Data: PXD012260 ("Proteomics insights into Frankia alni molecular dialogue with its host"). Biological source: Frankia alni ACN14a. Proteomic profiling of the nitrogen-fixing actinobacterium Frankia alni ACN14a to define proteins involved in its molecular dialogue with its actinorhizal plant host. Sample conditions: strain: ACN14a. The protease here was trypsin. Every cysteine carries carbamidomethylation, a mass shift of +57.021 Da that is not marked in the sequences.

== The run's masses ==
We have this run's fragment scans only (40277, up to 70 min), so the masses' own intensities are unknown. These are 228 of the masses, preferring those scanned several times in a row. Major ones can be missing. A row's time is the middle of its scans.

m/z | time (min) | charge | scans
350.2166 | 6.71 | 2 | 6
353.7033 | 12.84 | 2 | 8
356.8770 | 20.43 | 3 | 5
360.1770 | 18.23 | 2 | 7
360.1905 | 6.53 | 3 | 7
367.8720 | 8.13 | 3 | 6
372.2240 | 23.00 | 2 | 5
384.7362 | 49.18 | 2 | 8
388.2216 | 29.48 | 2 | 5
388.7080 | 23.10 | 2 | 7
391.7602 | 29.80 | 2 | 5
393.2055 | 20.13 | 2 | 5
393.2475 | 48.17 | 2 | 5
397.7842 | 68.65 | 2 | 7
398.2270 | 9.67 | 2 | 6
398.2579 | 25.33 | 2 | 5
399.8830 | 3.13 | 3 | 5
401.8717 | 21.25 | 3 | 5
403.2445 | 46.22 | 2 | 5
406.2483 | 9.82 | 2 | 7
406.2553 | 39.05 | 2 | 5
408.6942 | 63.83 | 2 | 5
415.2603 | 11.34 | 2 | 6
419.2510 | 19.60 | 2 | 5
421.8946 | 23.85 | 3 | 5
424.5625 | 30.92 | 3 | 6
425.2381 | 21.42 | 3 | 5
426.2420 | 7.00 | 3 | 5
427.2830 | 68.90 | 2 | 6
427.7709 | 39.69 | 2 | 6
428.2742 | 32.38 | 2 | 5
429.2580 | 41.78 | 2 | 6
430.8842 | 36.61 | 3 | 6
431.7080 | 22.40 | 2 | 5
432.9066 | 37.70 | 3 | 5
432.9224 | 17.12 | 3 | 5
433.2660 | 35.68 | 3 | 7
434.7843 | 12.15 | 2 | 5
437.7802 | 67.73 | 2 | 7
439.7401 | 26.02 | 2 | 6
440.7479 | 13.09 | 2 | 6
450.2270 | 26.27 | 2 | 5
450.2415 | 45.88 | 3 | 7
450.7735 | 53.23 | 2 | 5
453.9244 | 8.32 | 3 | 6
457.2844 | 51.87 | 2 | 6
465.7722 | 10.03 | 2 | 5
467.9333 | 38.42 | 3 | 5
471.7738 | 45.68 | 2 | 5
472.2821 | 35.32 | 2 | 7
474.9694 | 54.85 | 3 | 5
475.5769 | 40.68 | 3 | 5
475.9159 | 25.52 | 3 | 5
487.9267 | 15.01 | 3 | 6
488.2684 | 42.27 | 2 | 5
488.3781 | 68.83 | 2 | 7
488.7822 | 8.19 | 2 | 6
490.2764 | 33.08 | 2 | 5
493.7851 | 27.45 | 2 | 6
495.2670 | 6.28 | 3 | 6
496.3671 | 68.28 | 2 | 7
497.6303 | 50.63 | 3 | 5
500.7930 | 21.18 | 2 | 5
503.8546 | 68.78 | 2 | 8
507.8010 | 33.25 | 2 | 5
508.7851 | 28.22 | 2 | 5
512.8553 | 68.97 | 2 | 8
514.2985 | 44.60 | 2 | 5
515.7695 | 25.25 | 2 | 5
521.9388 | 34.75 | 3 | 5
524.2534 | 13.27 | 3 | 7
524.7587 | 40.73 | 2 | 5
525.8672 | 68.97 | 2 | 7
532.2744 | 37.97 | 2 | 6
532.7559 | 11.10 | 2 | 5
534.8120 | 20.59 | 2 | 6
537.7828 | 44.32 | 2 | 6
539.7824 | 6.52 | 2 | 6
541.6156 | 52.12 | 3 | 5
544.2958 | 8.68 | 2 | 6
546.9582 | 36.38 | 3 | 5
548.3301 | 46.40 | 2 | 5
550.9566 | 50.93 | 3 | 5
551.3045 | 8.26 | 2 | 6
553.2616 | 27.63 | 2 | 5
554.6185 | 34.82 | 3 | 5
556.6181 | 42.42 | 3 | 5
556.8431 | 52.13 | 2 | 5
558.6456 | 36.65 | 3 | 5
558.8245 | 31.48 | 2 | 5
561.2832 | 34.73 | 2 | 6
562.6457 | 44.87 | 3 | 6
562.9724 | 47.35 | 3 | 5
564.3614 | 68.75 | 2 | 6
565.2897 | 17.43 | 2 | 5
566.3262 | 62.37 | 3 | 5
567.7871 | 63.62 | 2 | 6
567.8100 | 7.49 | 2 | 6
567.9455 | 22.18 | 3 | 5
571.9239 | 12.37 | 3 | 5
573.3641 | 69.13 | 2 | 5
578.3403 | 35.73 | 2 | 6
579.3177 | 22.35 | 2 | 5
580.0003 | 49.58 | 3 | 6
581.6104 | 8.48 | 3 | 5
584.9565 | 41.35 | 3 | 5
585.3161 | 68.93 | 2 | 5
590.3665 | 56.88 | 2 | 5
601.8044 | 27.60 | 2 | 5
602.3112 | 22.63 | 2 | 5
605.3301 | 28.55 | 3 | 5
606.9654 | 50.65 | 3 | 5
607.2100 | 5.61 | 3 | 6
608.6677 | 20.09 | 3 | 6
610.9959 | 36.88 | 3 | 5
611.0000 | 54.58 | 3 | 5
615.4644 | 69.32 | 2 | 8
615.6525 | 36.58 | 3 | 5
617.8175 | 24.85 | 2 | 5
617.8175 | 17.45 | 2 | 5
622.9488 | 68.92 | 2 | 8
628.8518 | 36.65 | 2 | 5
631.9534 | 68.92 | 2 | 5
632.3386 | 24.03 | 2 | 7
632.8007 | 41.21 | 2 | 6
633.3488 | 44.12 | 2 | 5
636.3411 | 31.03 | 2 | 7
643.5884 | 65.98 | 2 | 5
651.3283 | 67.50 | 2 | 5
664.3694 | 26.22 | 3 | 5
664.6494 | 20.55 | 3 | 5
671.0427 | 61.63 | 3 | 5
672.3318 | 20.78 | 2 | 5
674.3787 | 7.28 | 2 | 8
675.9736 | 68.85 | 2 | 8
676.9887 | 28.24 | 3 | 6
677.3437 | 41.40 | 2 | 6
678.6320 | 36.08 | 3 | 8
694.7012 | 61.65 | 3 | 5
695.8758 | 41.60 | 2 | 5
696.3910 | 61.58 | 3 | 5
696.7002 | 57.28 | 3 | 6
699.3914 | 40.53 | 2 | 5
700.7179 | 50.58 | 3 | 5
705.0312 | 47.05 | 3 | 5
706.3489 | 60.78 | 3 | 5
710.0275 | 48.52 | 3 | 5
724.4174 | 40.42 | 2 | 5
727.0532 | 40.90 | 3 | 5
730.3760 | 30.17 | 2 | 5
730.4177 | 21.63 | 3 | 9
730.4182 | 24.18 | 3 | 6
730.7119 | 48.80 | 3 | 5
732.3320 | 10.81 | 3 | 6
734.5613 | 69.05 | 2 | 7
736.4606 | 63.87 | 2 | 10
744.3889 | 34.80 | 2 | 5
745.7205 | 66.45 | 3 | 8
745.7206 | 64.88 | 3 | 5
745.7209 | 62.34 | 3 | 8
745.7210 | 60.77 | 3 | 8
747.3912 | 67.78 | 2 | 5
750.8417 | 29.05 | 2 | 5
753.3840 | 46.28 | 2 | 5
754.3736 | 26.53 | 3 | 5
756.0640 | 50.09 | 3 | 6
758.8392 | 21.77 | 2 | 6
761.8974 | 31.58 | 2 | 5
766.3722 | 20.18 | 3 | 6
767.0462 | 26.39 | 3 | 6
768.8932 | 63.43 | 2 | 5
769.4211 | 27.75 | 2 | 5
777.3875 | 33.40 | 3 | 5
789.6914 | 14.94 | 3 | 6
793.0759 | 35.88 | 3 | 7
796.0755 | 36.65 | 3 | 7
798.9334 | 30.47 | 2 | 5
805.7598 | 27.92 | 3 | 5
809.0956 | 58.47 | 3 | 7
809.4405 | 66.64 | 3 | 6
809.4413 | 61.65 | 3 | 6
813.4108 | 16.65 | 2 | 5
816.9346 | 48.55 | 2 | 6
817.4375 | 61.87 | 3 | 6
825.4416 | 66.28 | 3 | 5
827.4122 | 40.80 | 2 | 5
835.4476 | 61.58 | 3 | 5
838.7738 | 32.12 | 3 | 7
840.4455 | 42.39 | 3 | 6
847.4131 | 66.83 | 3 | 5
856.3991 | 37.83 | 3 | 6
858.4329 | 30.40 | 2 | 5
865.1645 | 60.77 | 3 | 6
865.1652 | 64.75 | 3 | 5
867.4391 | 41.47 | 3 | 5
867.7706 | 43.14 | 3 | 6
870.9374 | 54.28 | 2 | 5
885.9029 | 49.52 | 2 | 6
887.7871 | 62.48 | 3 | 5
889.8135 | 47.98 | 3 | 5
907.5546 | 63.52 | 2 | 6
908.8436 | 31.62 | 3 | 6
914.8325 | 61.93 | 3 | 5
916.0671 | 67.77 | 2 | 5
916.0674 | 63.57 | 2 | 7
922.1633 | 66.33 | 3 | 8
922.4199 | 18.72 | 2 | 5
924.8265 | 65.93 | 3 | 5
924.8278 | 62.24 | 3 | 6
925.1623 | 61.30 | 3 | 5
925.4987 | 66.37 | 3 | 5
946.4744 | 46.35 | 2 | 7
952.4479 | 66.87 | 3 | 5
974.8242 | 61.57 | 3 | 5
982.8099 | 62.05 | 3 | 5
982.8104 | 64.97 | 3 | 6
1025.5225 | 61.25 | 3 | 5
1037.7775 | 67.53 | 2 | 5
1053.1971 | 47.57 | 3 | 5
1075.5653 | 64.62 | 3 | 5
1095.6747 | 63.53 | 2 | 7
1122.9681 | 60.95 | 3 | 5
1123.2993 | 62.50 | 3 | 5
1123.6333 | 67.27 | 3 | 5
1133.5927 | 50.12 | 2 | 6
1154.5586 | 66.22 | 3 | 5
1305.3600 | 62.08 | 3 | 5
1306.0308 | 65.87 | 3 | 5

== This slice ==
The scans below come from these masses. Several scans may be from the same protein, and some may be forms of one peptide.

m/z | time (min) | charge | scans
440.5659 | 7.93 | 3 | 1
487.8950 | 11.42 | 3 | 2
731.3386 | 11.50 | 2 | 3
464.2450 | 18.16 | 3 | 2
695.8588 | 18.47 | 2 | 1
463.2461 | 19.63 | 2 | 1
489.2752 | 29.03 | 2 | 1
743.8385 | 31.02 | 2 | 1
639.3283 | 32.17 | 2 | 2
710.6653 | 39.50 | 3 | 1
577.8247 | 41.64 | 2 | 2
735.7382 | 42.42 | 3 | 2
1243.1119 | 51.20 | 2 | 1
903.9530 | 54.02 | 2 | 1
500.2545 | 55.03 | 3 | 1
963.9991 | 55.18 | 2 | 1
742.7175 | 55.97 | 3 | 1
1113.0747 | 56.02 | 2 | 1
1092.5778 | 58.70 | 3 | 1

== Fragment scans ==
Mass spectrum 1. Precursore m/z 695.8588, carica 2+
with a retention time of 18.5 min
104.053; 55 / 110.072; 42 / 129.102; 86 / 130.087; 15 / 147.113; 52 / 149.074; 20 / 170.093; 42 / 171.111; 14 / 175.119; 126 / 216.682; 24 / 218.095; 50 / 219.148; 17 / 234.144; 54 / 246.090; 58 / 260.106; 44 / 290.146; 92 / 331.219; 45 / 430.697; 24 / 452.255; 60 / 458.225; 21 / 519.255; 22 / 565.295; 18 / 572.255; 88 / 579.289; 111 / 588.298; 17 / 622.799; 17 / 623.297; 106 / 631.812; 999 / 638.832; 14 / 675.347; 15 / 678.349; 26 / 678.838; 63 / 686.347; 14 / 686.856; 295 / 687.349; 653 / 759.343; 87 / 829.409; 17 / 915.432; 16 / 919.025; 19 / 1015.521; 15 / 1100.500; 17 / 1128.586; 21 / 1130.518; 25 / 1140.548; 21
Top hit: NMLERDRLESK
Conf.: very high, 99%
Source protein: 1L-myo-inositol-1-phosphate synthase (FRAAL6860, Q0RAQ7)
Marked peaks: {"y1": 147.113, "y2": 234.144, "y7²⁺": 452.255, "y10²⁺": 638.832, "b2": 246.090, "b6": 759.343, "b7²⁺": 458.225, "b9²⁺": 579.289, "b10²⁺": 622.799, "y1-H2O": 129.102, "y1-NH3": 130.087, "y8-NH3": 1015.521, "y9-NH3": 1128.586, "b9-NH3": 1140.548, "a2": 218.095, "precursor-H2O²⁺": 686.856, "precursor-NH3²⁺": 687.349, "immonium M": 104.053}

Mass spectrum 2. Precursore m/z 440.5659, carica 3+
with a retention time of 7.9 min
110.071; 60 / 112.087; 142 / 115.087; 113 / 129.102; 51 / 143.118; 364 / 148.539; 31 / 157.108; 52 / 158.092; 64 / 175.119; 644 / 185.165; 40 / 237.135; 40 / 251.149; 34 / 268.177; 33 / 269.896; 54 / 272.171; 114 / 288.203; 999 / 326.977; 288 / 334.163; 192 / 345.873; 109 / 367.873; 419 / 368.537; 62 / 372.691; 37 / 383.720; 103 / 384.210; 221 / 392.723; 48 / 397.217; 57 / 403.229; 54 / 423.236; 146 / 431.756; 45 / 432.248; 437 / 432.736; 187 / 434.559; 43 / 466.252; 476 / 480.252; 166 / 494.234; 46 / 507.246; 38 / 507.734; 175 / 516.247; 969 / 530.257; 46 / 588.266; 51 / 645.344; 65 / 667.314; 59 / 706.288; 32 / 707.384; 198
Top hit: unidentified

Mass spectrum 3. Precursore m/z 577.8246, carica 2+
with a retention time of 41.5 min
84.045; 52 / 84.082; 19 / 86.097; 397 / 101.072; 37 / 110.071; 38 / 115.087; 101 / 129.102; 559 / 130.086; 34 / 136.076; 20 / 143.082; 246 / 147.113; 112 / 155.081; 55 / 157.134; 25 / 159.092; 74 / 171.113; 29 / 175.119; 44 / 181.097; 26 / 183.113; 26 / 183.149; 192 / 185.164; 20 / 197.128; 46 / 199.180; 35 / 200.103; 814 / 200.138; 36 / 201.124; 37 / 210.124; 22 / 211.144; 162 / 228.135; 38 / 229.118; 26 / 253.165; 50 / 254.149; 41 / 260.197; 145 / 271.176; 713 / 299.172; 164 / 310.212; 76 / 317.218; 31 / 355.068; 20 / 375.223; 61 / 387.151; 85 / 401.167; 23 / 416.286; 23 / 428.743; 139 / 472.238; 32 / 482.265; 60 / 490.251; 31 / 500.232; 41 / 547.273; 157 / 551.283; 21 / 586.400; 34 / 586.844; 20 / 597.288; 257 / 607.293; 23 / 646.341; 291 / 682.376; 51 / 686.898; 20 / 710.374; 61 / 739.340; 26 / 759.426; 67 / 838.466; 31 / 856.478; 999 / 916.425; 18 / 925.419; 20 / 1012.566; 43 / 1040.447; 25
Top hit: AAGVPIVGDDIK
Conf.: very high, 99%
Source protein: 1L-myo-inositol-1-phosphate synthase (FRAAL6860, Q0RAQ7)
Marked peaks: {"y1": 147.113, "y2": 260.197, "y3": 375.223, "y4": 490.251, "y5": 547.273, "y6": 646.341, "y7": 759.426, "y8": 856.478, "y8²⁺": 428.743, "y10": 1012.566, "b2": 143.082, "b3": 200.103, "b4": 299.172, "y1-H2O": 129.102, "y1-NH3": 130.086, "y4-H2O": 472.238, "y8-H2O": 838.466, "a2": 115.087, "a4": 271.176, "internal PI-CO": 183.149, "internal VP": 197.128, "internal DI-CO": 201.124, "internal PI": 211.144, "internal AGV": 228.135, "internal DI": 229.118, "internal GVP": 254.149, "internal VPI": 310.212, "internal VGDD": 387.151, "internal GDDI": 401.167, "internal PIVGD": 482.265, "internal PIVGDD": 597.288, "immonium K-NH3": 84.082, "immonium L/I": 86.097}

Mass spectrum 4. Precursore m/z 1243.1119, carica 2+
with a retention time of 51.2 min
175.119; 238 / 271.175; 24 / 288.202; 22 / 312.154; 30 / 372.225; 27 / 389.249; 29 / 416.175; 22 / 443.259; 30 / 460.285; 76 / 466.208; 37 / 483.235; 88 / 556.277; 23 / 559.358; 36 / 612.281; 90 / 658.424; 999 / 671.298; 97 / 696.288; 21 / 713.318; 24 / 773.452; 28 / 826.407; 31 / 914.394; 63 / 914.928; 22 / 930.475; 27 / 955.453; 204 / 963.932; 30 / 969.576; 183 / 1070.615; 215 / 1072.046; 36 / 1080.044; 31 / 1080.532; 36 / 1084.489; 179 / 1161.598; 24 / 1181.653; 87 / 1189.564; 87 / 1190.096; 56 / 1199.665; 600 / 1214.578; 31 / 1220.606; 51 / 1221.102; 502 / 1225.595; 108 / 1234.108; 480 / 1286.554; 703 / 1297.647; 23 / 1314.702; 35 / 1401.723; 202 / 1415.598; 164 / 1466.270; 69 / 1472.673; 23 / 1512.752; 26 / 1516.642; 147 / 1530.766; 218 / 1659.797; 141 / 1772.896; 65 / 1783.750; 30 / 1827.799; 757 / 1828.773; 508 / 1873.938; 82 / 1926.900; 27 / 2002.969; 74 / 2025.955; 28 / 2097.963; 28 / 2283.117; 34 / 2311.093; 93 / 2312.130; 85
Top hit: YYRETIEESDETPVDVVATLR
Conf.: very high, 99%
Source protein: 1L-myo-inositol-1-phosphate synthase (FRAAL6860, Q0RAQ7)
Marked peaks: {"y1": 175.119, "y2": 288.202, "y3": 389.249, "y4": 460.285, "y5": 559.358, "y6": 658.424, "y7": 773.452, "y9": 969.576, "y10": 1070.615, "y11": 1199.665, "y12": 1314.702, "y13": 1401.723, "y14": 1530.766, "y15": 1659.797, "y16": 1772.896, "y17": 1873.938, "y18": 2002.969, "y19²⁺": 1080.044, "y20²⁺": 1161.598, "b3": 483.235, "b4": 612.281, "b5": 713.318, "b6": 826.407, "b7": 955.453, "b8": 1084.489, "b10": 1286.554, "b11": 1415.598, "b12": 1516.642, "b15": 1827.799, "b15²⁺": 914.394, "b16²⁺": 963.932, "b17": 2025.955, "b20": 2311.093, "y2-NH3": 271.175, "y3-NH3": 372.225, "y4-NH3": 443.259, "y11-H2O": 1181.653, "y12-NH3": 1297.647, "y14-H2O": 1512.752, "b3-NH3": 466.208, "b5-NH3": 696.288, "precursor-H2O²⁺": 1234.108, "internal PVD": 312.154}

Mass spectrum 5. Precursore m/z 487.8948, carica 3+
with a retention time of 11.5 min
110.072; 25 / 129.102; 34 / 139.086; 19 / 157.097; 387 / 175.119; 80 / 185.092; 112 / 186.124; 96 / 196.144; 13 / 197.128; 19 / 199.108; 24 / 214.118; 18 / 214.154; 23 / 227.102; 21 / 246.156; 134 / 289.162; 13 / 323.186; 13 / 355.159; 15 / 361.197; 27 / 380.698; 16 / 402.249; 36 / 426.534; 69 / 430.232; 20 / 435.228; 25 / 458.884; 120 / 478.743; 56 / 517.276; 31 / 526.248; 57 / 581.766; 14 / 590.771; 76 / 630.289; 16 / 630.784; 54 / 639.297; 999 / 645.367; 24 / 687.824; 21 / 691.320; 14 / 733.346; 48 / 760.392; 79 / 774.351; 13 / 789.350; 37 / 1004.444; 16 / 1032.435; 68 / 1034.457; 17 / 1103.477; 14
Top hit: SPPEQYRDNEAR
Conf.: very high, 99%
Source protein: 1L-myo-inositol-1-phosphate synthase (FRAAL6860, Q0RAQ7)
Marked peaks: {"y1": 175.119, "y2": 246.156, "y8²⁺": 526.248, "y9²⁺": 590.771, "y10²⁺": 639.297, "y10³⁺": 426.534, "y11²⁺": 687.824, "y11³⁺": 458.884, "b2": 185.092, "y8-NH3": 1034.457, "y9-H2O²⁺": 581.766, "y10-H2O²⁺": 630.289, "y10-NH3²⁺": 630.784, "a2": 157.097, "internal PE-CO": 199.108, "internal PE": 227.102, "internal PEQ": 355.159, "internal PEQYRD": 789.350}
Another precursor seems to contribute: NVDKDLGGR (2+, m/z 487.26): b2 214.118, y3 289.162, y4 402.249, y5 517.276, y6 645.367, y7 760.392

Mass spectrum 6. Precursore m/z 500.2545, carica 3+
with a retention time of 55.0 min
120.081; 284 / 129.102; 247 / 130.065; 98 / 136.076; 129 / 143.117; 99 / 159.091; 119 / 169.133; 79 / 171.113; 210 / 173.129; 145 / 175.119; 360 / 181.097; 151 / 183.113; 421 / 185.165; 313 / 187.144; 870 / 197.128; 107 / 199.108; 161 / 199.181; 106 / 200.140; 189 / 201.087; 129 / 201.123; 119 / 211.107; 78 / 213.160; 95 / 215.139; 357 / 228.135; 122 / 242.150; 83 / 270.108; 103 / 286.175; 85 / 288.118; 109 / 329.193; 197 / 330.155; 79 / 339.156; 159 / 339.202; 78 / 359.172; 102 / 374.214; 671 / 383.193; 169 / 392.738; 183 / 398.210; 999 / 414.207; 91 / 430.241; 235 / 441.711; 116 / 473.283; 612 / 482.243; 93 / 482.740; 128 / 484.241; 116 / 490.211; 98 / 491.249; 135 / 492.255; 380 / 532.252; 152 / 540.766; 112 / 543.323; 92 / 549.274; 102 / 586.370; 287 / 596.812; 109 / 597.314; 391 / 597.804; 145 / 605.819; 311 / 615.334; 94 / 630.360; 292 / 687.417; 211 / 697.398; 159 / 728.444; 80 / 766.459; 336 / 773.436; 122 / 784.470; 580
Top hit: not identified

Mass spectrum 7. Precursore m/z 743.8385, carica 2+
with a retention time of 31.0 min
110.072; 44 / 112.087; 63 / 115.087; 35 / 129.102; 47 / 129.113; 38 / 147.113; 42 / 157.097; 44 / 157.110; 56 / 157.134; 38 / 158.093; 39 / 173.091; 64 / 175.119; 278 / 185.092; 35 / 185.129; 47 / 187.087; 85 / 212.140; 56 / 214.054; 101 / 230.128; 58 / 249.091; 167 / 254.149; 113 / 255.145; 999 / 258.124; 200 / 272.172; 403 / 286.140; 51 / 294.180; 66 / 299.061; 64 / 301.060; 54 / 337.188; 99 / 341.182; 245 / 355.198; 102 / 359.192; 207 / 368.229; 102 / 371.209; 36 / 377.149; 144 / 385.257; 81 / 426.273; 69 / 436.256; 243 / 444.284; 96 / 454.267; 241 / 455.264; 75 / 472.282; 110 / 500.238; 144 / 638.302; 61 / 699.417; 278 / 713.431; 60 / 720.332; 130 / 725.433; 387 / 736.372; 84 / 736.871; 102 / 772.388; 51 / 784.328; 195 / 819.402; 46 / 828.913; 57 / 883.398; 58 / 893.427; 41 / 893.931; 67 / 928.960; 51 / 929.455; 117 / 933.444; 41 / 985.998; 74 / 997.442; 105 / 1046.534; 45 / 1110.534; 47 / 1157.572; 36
Top hit: TM[Oxidation]QLNVGGNM[Oxidation]DFK
Conf.: high, 90%
Source protein: 1L-myo-inositol-1-phosphate synthase (FRAAL6860, Q0RAQ7)
Marked peaks: {"y1": 147.113, "y2": 294.180, "y7": 784.328, "y8": 883.398, "y9": 997.442, "y10": 1110.534, "b2": 249.091, "b3": 377.149, "y1-H2O": 129.102, "y7-CH4SO": 720.332, "y8-CH4SO": 819.402, "y9-CH4SO": 933.444, "y10-CH4SO": 1046.534, "b2-CH4SO": 185.092}

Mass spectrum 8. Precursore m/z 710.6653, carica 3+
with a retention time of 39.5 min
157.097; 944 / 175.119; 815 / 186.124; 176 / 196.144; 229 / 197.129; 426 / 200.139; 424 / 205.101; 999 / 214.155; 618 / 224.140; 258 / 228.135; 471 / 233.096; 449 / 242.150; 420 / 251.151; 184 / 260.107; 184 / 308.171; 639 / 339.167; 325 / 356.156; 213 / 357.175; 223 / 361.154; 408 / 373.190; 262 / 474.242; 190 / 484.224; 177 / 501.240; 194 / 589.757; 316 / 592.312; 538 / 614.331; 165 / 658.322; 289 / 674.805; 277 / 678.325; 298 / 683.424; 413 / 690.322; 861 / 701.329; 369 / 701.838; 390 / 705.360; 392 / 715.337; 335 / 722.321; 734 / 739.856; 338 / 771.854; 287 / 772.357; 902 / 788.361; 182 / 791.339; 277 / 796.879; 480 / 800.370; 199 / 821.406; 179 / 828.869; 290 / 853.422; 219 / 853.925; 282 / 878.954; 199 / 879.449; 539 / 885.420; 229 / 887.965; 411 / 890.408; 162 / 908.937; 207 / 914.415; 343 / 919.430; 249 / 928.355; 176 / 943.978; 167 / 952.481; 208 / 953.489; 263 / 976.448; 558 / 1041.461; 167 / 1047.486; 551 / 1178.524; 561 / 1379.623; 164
Top hit: TMQLNVGGNM[Oxidation]DFKNM[Oxidation]LER
Conf.: high, 90%
Source protein: 1L-myo-inositol-1-phosphate synthase (FRAAL6860, Q0RAQ7)
Marked peaks: {"y1": 175.119, "y5": 678.325, "y7": 953.489, "y12²⁺": 722.321, "y13²⁺": 771.854, "y15²⁺": 885.420, "b2": 233.096, "b3": 361.154, "b4": 474.242, "y12-CH4SO²⁺": 690.322, "y13-CH4SO²⁺": 739.856, "y15-CH4SO²⁺": 853.422, "a2": 205.101, "internal MQL": 373.190, "y15-CH4SO²⁺ isotope": 853.925}

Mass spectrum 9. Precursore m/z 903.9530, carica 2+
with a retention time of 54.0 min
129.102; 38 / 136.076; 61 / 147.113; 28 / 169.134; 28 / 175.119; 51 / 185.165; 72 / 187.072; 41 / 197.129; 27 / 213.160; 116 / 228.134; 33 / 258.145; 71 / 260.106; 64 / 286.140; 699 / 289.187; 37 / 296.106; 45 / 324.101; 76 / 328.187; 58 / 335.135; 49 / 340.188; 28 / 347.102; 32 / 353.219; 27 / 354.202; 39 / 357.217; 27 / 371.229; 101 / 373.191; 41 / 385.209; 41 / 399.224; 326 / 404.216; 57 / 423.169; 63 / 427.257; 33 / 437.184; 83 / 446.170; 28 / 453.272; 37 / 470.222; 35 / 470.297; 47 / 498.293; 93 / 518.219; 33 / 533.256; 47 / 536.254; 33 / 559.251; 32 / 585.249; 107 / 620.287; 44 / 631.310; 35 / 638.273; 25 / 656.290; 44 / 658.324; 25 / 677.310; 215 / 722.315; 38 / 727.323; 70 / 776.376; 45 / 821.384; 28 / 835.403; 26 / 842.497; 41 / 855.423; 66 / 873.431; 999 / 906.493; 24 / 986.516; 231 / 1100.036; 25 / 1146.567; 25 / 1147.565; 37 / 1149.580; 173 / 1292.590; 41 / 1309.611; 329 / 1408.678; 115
Top hit: ADVLVCYLPVGSEDAAK
Conf.: very high, 99%
Source protein: 1L-myo-inositol-1-phosphate synthase (FRAAL6860, Q0RAQ7)
Marked peaks: {"y1": 147.113, "y3": 289.187, "y4": 404.216, "y5": 533.256, "y6": 620.287, "y7": 677.310, "y8": 776.376, "y9": 873.431, "y10": 986.516, "y11": 1149.580, "y12": 1309.611, "y13": 1408.678, "b2": 187.072, "b3": 286.140, "b4": 399.224, "b5": 498.293, "b6": 658.324, "b7": 821.384, "y1-H2O": 129.102, "y9-H2O": 855.423, "y12-NH3": 1292.590, "a3": 258.145, "a4": 371.229, "a5": 470.297, "internal PV-CO": 169.134, "internal VL-CO": 185.165, "internal PV": 197.129, "internal VL": 213.160, "internal VC": 260.106, "internal CY-CO": 296.106, "internal CY": 324.101, "internal DVL": 328.187, "internal LVC": 373.191, "internal VCY": 423.169, "internal DVLV": 427.257, "internal CYL": 437.184, "internal PVGSE": 470.222, "internal LVCY": 536.254, "internal PVGSED": 585.249, "immonium Y": 136.076}

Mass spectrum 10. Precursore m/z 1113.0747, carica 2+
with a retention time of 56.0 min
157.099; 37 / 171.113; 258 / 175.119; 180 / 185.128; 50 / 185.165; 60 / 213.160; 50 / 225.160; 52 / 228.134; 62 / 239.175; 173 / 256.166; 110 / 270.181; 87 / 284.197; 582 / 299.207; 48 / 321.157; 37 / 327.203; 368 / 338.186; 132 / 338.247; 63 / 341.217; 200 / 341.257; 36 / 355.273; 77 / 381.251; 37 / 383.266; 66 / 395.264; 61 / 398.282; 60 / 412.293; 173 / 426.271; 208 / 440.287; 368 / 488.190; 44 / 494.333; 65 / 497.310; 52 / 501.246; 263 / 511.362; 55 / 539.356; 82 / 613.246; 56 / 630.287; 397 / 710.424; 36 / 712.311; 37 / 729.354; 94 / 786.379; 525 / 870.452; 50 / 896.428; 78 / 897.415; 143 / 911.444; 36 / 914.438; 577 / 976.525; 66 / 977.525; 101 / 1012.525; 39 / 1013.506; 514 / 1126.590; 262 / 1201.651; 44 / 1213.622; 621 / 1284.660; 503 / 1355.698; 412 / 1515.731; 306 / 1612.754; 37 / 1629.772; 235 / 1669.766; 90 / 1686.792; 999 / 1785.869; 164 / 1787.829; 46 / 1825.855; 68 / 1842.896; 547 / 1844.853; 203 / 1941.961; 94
Top hit: VAIVGVGNCAASLVQGVEYYR
Conf.: very high, 99%
Source protein: 1L-myo-inositol-1-phosphate synthase (FRAAL6860, Q0RAQ7)
Marked peaks: {"y1": 175.119, "y2": 338.186, "y3": 501.246, "y4": 630.287, "y5": 729.354, "y6": 786.379, "y7": 914.438, "y8": 1013.506, "y9": 1126.590, "y10": 1213.622, "y11": 1284.660, "y12": 1355.698, "y13": 1515.731, "y14": 1629.772, "y15": 1686.792, "y16": 1785.869, "y17": 1842.896, "y18": 1941.961, "b2": 171.113, "b3": 284.197, "b4": 383.266, "b5": 440.287, "b6": 539.356, "b8": 710.424, "b9": 870.452, "b11": 1012.525, "y2-NH3": 321.157, "y7-H2O": 896.428, "y7-NH3": 897.415, "y14-NH3": 1612.754, "y15-NH3": 1669.766, "y17-NH3": 1825.855, "a4": 355.273, "a5": 412.293, "a6": 511.362, "internal AI": 185.128, "internal IV-CO": 185.165, "internal IV": 213.160, "internal VQ": 228.134, "internal VGV": 256.166, "internal IVG": 270.181, "internal LVQ": 341.217}

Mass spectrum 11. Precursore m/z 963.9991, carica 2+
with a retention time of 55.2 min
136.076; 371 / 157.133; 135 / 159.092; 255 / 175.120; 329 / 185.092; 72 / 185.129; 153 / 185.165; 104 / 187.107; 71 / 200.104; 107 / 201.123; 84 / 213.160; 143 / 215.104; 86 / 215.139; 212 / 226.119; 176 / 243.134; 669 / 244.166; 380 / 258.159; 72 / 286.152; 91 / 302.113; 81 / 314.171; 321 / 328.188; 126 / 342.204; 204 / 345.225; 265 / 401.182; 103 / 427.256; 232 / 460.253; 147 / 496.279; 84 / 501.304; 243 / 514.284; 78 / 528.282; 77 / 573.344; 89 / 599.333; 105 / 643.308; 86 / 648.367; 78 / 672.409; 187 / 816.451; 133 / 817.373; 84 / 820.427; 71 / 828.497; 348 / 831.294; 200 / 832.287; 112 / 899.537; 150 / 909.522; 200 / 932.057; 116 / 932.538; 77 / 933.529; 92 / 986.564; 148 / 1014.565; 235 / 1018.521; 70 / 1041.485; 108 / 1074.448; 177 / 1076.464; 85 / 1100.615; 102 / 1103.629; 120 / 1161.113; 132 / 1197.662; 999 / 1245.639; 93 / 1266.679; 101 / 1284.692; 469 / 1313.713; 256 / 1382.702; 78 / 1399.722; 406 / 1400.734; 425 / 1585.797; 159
Top hit: LEVWDSPNSAGVVIDAVR
Conf.: very high, 99%
Source protein: 1L-myo-inositol-1-phosphate synthase (FRAAL6860, Q0RAQ7)
Marked peaks: {"y1": 175.120, "y3": 345.225, "y4": 460.253, "y5": 573.344, "y6": 672.409, "y8": 828.497, "y9": 899.537, "y10": 986.564, "y11": 1100.615, "y12": 1197.662, "y12²⁺": 599.333, "y13": 1284.692, "y14": 1399.722, "y15": 1585.797, "b2": 243.134, "b3": 342.204, "b4": 528.282, "b5": 643.308, "y13-H2O": 1266.679, "y14-NH3": 1382.702, "a2": 215.139, "internal SP": 185.092, "internal VI-CO": 185.165, "internal VI": 213.160, "internal WD": 302.113, "internal VID": 328.188, "internal VWD": 401.182, "internal VVID": 427.256, "immonium W": 159.092, "y14 isotope": 1400.734}

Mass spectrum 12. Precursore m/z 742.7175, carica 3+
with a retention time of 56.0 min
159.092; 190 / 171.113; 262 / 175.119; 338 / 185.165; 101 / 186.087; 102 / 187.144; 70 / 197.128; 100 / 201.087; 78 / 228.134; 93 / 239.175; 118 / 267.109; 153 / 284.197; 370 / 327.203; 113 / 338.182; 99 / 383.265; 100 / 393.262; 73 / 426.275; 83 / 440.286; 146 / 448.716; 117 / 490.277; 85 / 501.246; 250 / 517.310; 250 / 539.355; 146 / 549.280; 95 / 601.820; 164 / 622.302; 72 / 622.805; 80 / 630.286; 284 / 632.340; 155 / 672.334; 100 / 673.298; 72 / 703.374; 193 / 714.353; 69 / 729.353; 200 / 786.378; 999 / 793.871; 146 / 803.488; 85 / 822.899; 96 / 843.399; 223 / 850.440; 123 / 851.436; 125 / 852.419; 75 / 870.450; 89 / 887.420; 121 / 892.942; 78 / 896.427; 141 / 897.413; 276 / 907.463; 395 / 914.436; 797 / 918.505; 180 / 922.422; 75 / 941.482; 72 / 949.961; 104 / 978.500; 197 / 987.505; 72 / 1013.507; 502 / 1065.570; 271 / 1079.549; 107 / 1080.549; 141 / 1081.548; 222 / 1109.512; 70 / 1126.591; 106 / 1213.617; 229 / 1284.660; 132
Top hit: VAIVGVGNCAASLVQGVEYYR via the M+1 peak
Conf.: very high, 99%
Source protein: 1L-myo-inositol-1-phosphate synthase (FRAAL6860, Q0RAQ7)
Marked peaks: {"y1": 175.119, "y2": 338.182, "y3": 501.246, "y4": 630.286, "y5": 729.353, "y6": 786.378, "y7": 914.436, "y8": 1013.507, "y9": 1126.591, "y10": 1213.617, "y11": 1284.660, "b2": 171.113, "b3": 284.197, "b4": 383.265, "b5": 440.286, "b6": 539.355, "b9": 870.450, "b10": 941.482, "y7-H2O": 896.427, "y7-NH3": 897.413, "y7-H2O²⁺": 448.716, "b12-H2O": 1081.548, "internal QG": 186.087, "internal VQ": 228.134}

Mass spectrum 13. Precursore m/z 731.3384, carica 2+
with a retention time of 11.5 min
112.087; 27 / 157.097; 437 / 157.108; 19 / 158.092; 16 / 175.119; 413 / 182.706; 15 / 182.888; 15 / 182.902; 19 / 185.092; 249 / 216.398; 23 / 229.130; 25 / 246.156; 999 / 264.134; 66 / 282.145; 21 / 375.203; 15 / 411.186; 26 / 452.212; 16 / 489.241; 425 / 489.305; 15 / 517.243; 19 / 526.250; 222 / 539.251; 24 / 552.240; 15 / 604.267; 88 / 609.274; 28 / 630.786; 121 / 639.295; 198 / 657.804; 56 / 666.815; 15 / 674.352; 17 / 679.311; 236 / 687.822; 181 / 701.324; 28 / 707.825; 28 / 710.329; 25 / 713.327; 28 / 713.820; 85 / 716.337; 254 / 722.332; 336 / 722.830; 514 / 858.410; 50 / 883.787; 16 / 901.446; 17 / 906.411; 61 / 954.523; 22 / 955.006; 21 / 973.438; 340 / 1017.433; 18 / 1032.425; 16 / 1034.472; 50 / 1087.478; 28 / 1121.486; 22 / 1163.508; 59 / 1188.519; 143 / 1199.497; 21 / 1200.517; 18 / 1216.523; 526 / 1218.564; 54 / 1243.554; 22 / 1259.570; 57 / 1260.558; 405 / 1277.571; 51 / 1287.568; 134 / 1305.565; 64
Same neutral mass as scan 5, in a different charge state and at about the same time. The peaks in common include scan 5's b2, y1, y2, y8²⁺, y10²⁺ and y11²⁺.
Top hit: SPPEQYRDNEAR
Conf.: very high, 99%
Source protein: 1L-myo-inositol-1-phosphate synthase (FRAAL6860, Q0RAQ7)
Marked peaks: {"y1": 175.119, "y2": 246.156, "y4": 489.241, "y5": 604.267, "y8²⁺": 526.250, "y10²⁺": 639.295, "y11²⁺": 687.822, "b2": 185.092, "b3": 282.145, "b4": 411.186, "b5": 539.251, "b7": 858.410, "b8": 973.438, "b9": 1087.478, "b10": 1216.523, "b11": 1287.568, "y1-H2O": 157.108, "y1-NH3": 158.092, "y2-NH3": 229.130, "y7-NH3": 906.411, "y8-NH3": 1034.472, "y8-H2O²⁺": 517.243, "y9-NH3": 1163.508, "y10-H2O": 1259.570, "y10-NH3": 1260.558, "y10-NH3²⁺": 630.786, "y11-NH3²⁺": 679.311, "b3-H2O": 264.134, "b10-NH3": 1199.497, "a2": 157.097, "precursor-H2O²⁺": 722.332, "precursor-NH3²⁺": 722.830, "internal PPEQ": 452.212, "immonium R-NH3": 112.087}

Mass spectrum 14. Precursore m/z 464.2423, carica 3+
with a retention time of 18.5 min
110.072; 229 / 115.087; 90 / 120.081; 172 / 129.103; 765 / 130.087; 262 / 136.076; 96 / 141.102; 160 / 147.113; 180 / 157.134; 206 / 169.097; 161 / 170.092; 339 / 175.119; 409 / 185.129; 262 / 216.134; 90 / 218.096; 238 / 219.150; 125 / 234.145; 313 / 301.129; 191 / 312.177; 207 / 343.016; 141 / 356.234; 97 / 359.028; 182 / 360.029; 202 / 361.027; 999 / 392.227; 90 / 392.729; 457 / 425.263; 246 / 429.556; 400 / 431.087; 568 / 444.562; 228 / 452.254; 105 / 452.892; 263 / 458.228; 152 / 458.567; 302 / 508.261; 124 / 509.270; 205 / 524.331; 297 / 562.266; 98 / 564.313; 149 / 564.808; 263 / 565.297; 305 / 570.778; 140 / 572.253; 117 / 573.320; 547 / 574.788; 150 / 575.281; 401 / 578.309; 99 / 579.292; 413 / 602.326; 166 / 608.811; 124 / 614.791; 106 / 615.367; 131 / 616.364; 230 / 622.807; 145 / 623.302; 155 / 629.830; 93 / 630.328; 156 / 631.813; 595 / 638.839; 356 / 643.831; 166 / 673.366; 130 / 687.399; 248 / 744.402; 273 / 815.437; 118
Same neutral mass as scan 1, at another charge and at about the same time. Shared peaks include scan 1's b7²⁺, b9²⁺, b10²⁺, y1, y2, y7²⁺ and y10²⁺.
Top hit: NMLERDRLESK
Conf.: very high, 99%
Source protein: 1L-myo-inositol-1-phosphate synthase (FRAAL6860, Q0RAQ7)
Marked peaks: {"y1": 147.113, "y2": 234.145, "y7²⁺": 452.254, "y9²⁺": 573.320, "y10²⁺": 638.839, "b7²⁺": 458.228, "b9²⁺": 579.292, "b10²⁺": 622.807, "y1-H2O": 129.103, "y1-NH3": 130.087, "y2-H2O": 216.134, "y8-NH3²⁺": 508.261, "y9-H2O²⁺": 564.313, "y9-NH3²⁺": 564.808, "y10-H2O²⁺": 629.830, "y10-NH3²⁺": 630.328, "b9-NH3²⁺": 570.778, "a2": 218.096, "precursor-NH3³⁺": 458.567}

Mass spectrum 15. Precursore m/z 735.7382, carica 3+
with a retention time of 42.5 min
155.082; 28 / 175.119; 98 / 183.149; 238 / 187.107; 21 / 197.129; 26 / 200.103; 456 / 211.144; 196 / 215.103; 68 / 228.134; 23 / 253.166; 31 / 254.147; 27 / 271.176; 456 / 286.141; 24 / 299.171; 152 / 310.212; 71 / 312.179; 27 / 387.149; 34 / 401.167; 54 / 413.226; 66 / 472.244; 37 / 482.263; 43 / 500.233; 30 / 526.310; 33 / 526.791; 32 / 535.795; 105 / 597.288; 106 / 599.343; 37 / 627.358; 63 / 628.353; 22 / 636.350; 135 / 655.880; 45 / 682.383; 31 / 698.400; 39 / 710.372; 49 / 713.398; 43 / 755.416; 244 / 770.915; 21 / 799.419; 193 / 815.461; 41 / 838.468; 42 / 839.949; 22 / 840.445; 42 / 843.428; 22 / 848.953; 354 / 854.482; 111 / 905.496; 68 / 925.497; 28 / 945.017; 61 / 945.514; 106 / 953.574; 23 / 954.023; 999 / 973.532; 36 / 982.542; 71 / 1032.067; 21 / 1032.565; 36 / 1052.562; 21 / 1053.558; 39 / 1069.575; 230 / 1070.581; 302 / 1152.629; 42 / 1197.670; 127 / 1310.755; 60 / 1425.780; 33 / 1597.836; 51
Relative to scan 3, the neutral mass is about 1050.56 Da heavier. Shared peaks include scan 3's b3 and b4. Moved by the same mass, divided by the ion's charge: that scan's y1 to 1197.670 (y11 here), y2 to 1310.755 (y12 here), y3 to 1425.780 (y13 here), y5 to 1597.836 (y15 here), y8²⁺ to 954.023 (y18²⁺ here).
Top hit: AAGVPIVGDDIKSQVGATITHR
Conf.: very high, 99%
Source protein: 1L-myo-inositol-1-phosphate synthase (FRAAL6860, Q0RAQ7)
Marked peaks: {"y1": 175.119, "y2": 312.179, "y3": 413.226, "y4": 526.310, "y5": 627.358, "y6": 698.400, "y7": 755.416, "y8": 854.482, "y9": 982.542, "y10": 1069.575, "y11": 1197.670, "y11²⁺": 599.343, "y12": 1310.755, "y12²⁺": 655.880, "y13": 1425.780, "y13²⁺": 713.398, "y14²⁺": 770.915, "y15": 1597.836, "y15²⁺": 799.419, "y16²⁺": 848.953, "y17²⁺": 905.496, "y18²⁺": 954.023, "y20²⁺": 1032.067, "b3": 200.103, "b4": 299.171, "b18²⁺": 840.445, "y16-H2O²⁺": 839.949, "y18-H2O²⁺": 945.017, "y18-NH3²⁺": 945.514, "a4": 271.176, "internal PI-CO": 183.149, "internal VP": 197.129, "internal PI": 211.144, "internal QV": 228.134, "internal VPI": 310.212, "internal VGDD": 387.149, "internal GDDI": 401.167, "internal DDIK": 472.244, "internal PIVGD": 482.263, "internal PIVGDD": 597.288, "y20²⁺ isotope": 1032.565, "y10 isotope": 1070.581}

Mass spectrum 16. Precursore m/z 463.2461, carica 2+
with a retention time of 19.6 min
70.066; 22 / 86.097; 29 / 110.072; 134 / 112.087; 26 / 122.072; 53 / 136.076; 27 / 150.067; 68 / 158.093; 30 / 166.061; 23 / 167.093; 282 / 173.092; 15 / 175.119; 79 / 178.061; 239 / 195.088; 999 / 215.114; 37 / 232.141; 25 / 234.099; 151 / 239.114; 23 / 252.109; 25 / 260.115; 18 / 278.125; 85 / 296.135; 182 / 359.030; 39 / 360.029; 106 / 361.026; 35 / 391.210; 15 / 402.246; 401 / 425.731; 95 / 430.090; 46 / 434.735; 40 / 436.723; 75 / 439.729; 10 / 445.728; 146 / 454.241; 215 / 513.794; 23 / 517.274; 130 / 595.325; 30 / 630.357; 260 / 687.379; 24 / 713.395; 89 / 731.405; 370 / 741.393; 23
Top hit: GHTLDGLGR
Conf.: very high, 99%
Source protein: 1L-myo-inositol-1-phosphate synthase (FRAAL6860, Q0RAQ7)
Marked peaks: {"y1": 175.119, "y2": 232.141, "y4": 402.246, "y5": 517.274, "y6": 630.357, "y7": 731.405, "y8²⁺": 434.735, "b2": 195.088, "b3": 296.135, "y1-NH3": 158.093, "y2-NH3": 215.114, "y7-H2O": 713.395, "y8-H2O²⁺": 425.731, "b3-H2O": 278.125, "b4-H2O": 391.210, "a2": 167.093, "precursor-H2O²⁺": 454.241, "internal HT": 239.114, "immonium L/I": 86.097, "immonium H": 110.072, "immonium R-NH3": 112.087}

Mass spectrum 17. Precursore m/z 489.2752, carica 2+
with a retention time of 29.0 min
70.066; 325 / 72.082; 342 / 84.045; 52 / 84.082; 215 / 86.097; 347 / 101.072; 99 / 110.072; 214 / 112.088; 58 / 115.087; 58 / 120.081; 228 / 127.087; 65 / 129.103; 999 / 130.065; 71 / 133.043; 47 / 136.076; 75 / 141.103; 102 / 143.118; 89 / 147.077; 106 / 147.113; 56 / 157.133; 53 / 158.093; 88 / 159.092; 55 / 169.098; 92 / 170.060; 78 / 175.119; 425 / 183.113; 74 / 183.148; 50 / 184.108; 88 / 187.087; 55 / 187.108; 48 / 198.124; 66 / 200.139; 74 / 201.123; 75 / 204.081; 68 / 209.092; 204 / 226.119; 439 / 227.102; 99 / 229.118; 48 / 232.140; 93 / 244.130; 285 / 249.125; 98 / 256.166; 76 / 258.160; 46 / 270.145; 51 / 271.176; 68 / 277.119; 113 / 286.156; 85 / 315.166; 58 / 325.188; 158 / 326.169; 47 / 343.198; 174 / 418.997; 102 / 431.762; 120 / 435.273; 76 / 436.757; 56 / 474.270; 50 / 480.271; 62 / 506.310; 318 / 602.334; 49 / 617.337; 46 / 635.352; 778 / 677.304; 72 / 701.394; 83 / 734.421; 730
Top hit: DKVEAFIR
Conf.: very high, 99%
Source protein: 1L-myo-inositol-1-phosphate synthase (FRAAL6860, Q0RAQ7)
Marked peaks: {"y1": 175.119, "y3": 435.273, "y4": 506.310, "y5": 635.352, "y6": 734.421, "y7²⁺": 431.762, "b2": 244.130, "b3": 343.198, "y1-NH3": 158.093, "y2-NH3": 271.176, "y5-H2O": 617.337, "b2-H2O": 226.119, "b2-NH3": 227.102, "b3-H2O": 325.188, "b3-NH3": 326.169, "precursor-H2O²⁺": 480.271, "internal VE-CO": 201.123, "internal VE": 229.118, "immonium V": 72.082, "immonium E-H2O": 84.045, "immonium K-NH3": 84.082, "immonium L/I": 86.097, "immonium R-NH3": 112.088, "immonium F": 120.081}

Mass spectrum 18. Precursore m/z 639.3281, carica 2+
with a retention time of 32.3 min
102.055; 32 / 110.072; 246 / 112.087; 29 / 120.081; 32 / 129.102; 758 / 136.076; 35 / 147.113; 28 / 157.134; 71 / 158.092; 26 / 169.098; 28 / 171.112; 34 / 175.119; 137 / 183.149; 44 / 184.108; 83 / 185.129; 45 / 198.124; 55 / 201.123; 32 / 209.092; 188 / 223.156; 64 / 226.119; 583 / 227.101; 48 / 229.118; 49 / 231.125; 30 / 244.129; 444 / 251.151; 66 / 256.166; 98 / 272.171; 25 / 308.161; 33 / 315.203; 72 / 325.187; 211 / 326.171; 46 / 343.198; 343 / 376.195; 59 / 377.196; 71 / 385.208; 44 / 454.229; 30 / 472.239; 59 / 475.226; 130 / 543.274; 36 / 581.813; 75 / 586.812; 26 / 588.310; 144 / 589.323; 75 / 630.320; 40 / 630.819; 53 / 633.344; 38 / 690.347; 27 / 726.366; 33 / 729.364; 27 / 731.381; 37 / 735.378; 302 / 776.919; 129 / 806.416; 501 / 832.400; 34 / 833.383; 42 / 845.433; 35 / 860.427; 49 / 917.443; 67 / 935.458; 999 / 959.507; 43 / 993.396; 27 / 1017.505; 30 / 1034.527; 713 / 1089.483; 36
Relative to scan 17, this peptide measures about 300.11 Da heavier. Recurring here: scan 17's b2 and b3. Shifted by that mass: scan 17's y1 to 475.226 (y4 here), y3 to 735.378 (y6 here), y4 to 806.416 (y7 here), y5 to 935.458 (y8 here), y6 to 1034.527 (y9 here).
Top hit: DKVEAFIRNEG
Conf.: very high, 99%
Source protein: 1L-myo-inositol-1-phosphate synthase (FRAAL6860, Q0RAQ7)
Marked peaks: {"y4": 475.226, "y5": 588.310, "y6": 735.378, "y7": 806.416, "y8": 935.458, "y9": 1034.527, "y10²⁺": 581.813, "b2": 244.129, "b3": 343.198, "b4": 472.239, "b5": 543.274, "b6": 690.347, "y8-H2O": 917.443, "y9-NH3": 1017.505, "b2-H2O": 226.119, "b2-NH3": 227.101, "b3-H2O": 325.187, "b3-NH3": 326.171, "b4-H2O": 454.229, "a3": 315.203, "precursor-H2O²⁺": 630.320, "precursor-NH3²⁺": 630.819, "internal VE-CO": 201.123, "internal VE": 229.118, "immonium E": 102.055, "immonium R-NH3": 112.087, "immonium F": 120.081}

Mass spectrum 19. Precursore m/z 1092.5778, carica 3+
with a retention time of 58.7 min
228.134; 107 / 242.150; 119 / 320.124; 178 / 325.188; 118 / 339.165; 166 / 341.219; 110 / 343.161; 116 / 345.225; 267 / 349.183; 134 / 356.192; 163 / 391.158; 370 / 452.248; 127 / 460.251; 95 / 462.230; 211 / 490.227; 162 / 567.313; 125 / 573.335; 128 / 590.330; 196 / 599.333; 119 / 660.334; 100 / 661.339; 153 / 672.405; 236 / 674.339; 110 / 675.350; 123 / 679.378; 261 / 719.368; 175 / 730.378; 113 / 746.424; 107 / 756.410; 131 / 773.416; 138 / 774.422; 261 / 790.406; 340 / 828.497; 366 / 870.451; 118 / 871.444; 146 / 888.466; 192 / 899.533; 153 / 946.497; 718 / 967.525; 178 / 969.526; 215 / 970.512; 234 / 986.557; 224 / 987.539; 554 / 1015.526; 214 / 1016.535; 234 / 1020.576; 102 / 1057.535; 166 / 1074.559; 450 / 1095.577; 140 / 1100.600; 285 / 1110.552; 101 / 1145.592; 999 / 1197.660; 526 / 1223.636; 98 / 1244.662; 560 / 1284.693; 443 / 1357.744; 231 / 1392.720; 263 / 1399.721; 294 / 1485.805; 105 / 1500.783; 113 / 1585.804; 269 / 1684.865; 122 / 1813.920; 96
Top hit: AFGDVPLNLEYKLEVWDSPNSAGVVIDAVR via the M+2 peak
Conf.: high, 85%
Source protein: 1L-myo-inositol-1-phosphate synthase (FRAAL6860, Q0RAQ7)
Marked peaks: {"y3": 345.225, "y4": 460.251, "y5": 573.335, "y6": 672.405, "y8": 828.497, "y9": 899.533, "y10": 986.557, "y11": 1100.600, "y12": 1197.660, "y12²⁺": 599.333, "y13": 1284.693, "y14": 1399.721, "y15": 1585.804, "y16": 1684.865, "y17": 1813.920, "y25²⁺": 1392.720, "b4": 391.158, "b5": 490.227, "y10-NH3": 969.526, "y12-H2O²⁺": 590.330, "internal AGV": 228.134, "internal FGD": 320.124, "internal PLN": 325.188, "internal LNL": 341.219, "internal PLNLE": 567.313, "internal PLNLEY": 730.378}

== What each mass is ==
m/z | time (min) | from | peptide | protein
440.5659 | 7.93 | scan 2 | unassigned | -
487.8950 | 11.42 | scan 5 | SPPEQYRDNEAR | 1L-myo-inositol-1-phosphate synthase (Q0RAQ7)
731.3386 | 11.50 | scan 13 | SPPEQYRDNEAR | 1L-myo-inositol-1-phosphate synthase (Q0RAQ7)
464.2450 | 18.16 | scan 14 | NMLERDRLESK | 1L-myo-inositol-1-phosphate synthase (Q0RAQ7)
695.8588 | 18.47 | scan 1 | NMLERDRLESK | 1L-myo-inositol-1-phosphate synthase (Q0RAQ7)
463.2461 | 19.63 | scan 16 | GHTLDGLGR | 1L-myo-inositol-1-phosphate synthase (Q0RAQ7)
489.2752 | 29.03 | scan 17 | DKVEAFIR | 1L-myo-inositol-1-phosphate synthase (Q0RAQ7)
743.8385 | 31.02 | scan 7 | TM[Oxidation]QLNVGGNM[Oxidation]DFK | 1L-myo-inositol-1-phosphate synthase (Q0RAQ7)
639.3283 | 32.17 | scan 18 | DKVEAFIRNEG | 1L-myo-inositol-1-phosphate synthase (Q0RAQ7)
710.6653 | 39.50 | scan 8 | TMQLNVGGNM[Oxidation]DFKNM[Oxidation]LER | 1L-myo-inositol-1-phosphate synthase (Q0RAQ7)
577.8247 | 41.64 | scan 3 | AAGVPIVGDDIK | 1L-myo-inositol-1-phosphate synthase (Q0RAQ7)
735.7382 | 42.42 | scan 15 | AAGVPIVGDDIKSQVGATITHR | 1L-myo-inositol-1-phosphate synthase (Q0RAQ7)
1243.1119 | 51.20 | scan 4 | YYRETIEESDETPVDVVATLR | 1L-myo-inositol-1-phosphate synthase (Q0RAQ7)
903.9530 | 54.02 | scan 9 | ADVLVCYLPVGSEDAAK | 1L-myo-inositol-1-phosphate synthase (Q0RAQ7)
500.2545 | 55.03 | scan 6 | unassigned | -
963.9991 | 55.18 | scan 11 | LEVWDSPNSAGVVIDAVR | 1L-myo-inositol-1-phosphate synthase (Q0RAQ7)
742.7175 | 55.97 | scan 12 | VAIVGVGNCAASLVQGVEYYR via the M+1 peak | 1L-myo-inositol-1-phosphate synthase (Q0RAQ7)
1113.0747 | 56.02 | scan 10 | VAIVGVGNCAASLVQGVEYYR | 1L-myo-inositol-1-phosphate synthase (Q0RAQ7)
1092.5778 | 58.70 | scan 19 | AFGDVPLNLEYKLEVWDSPNSAGVVIDAVR via the M+2 peak | 1L-myo-inositol-1-phosphate synthase (Q0RAQ7)

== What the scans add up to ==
- Scans 1, 3, 4, 5, 7, 8, 9, 10, 11, 12, 13, 14, 15, 16, 17, 18 and 19: 14 peptides of 1L-myo-inositol-1-phosphate synthase (FRAAL6860, Q0RAQ7). These scans cover residues 6-26, 94-123, 127-143, 176-197, 213-236, 282-311 and 335-357 of its 357 residues.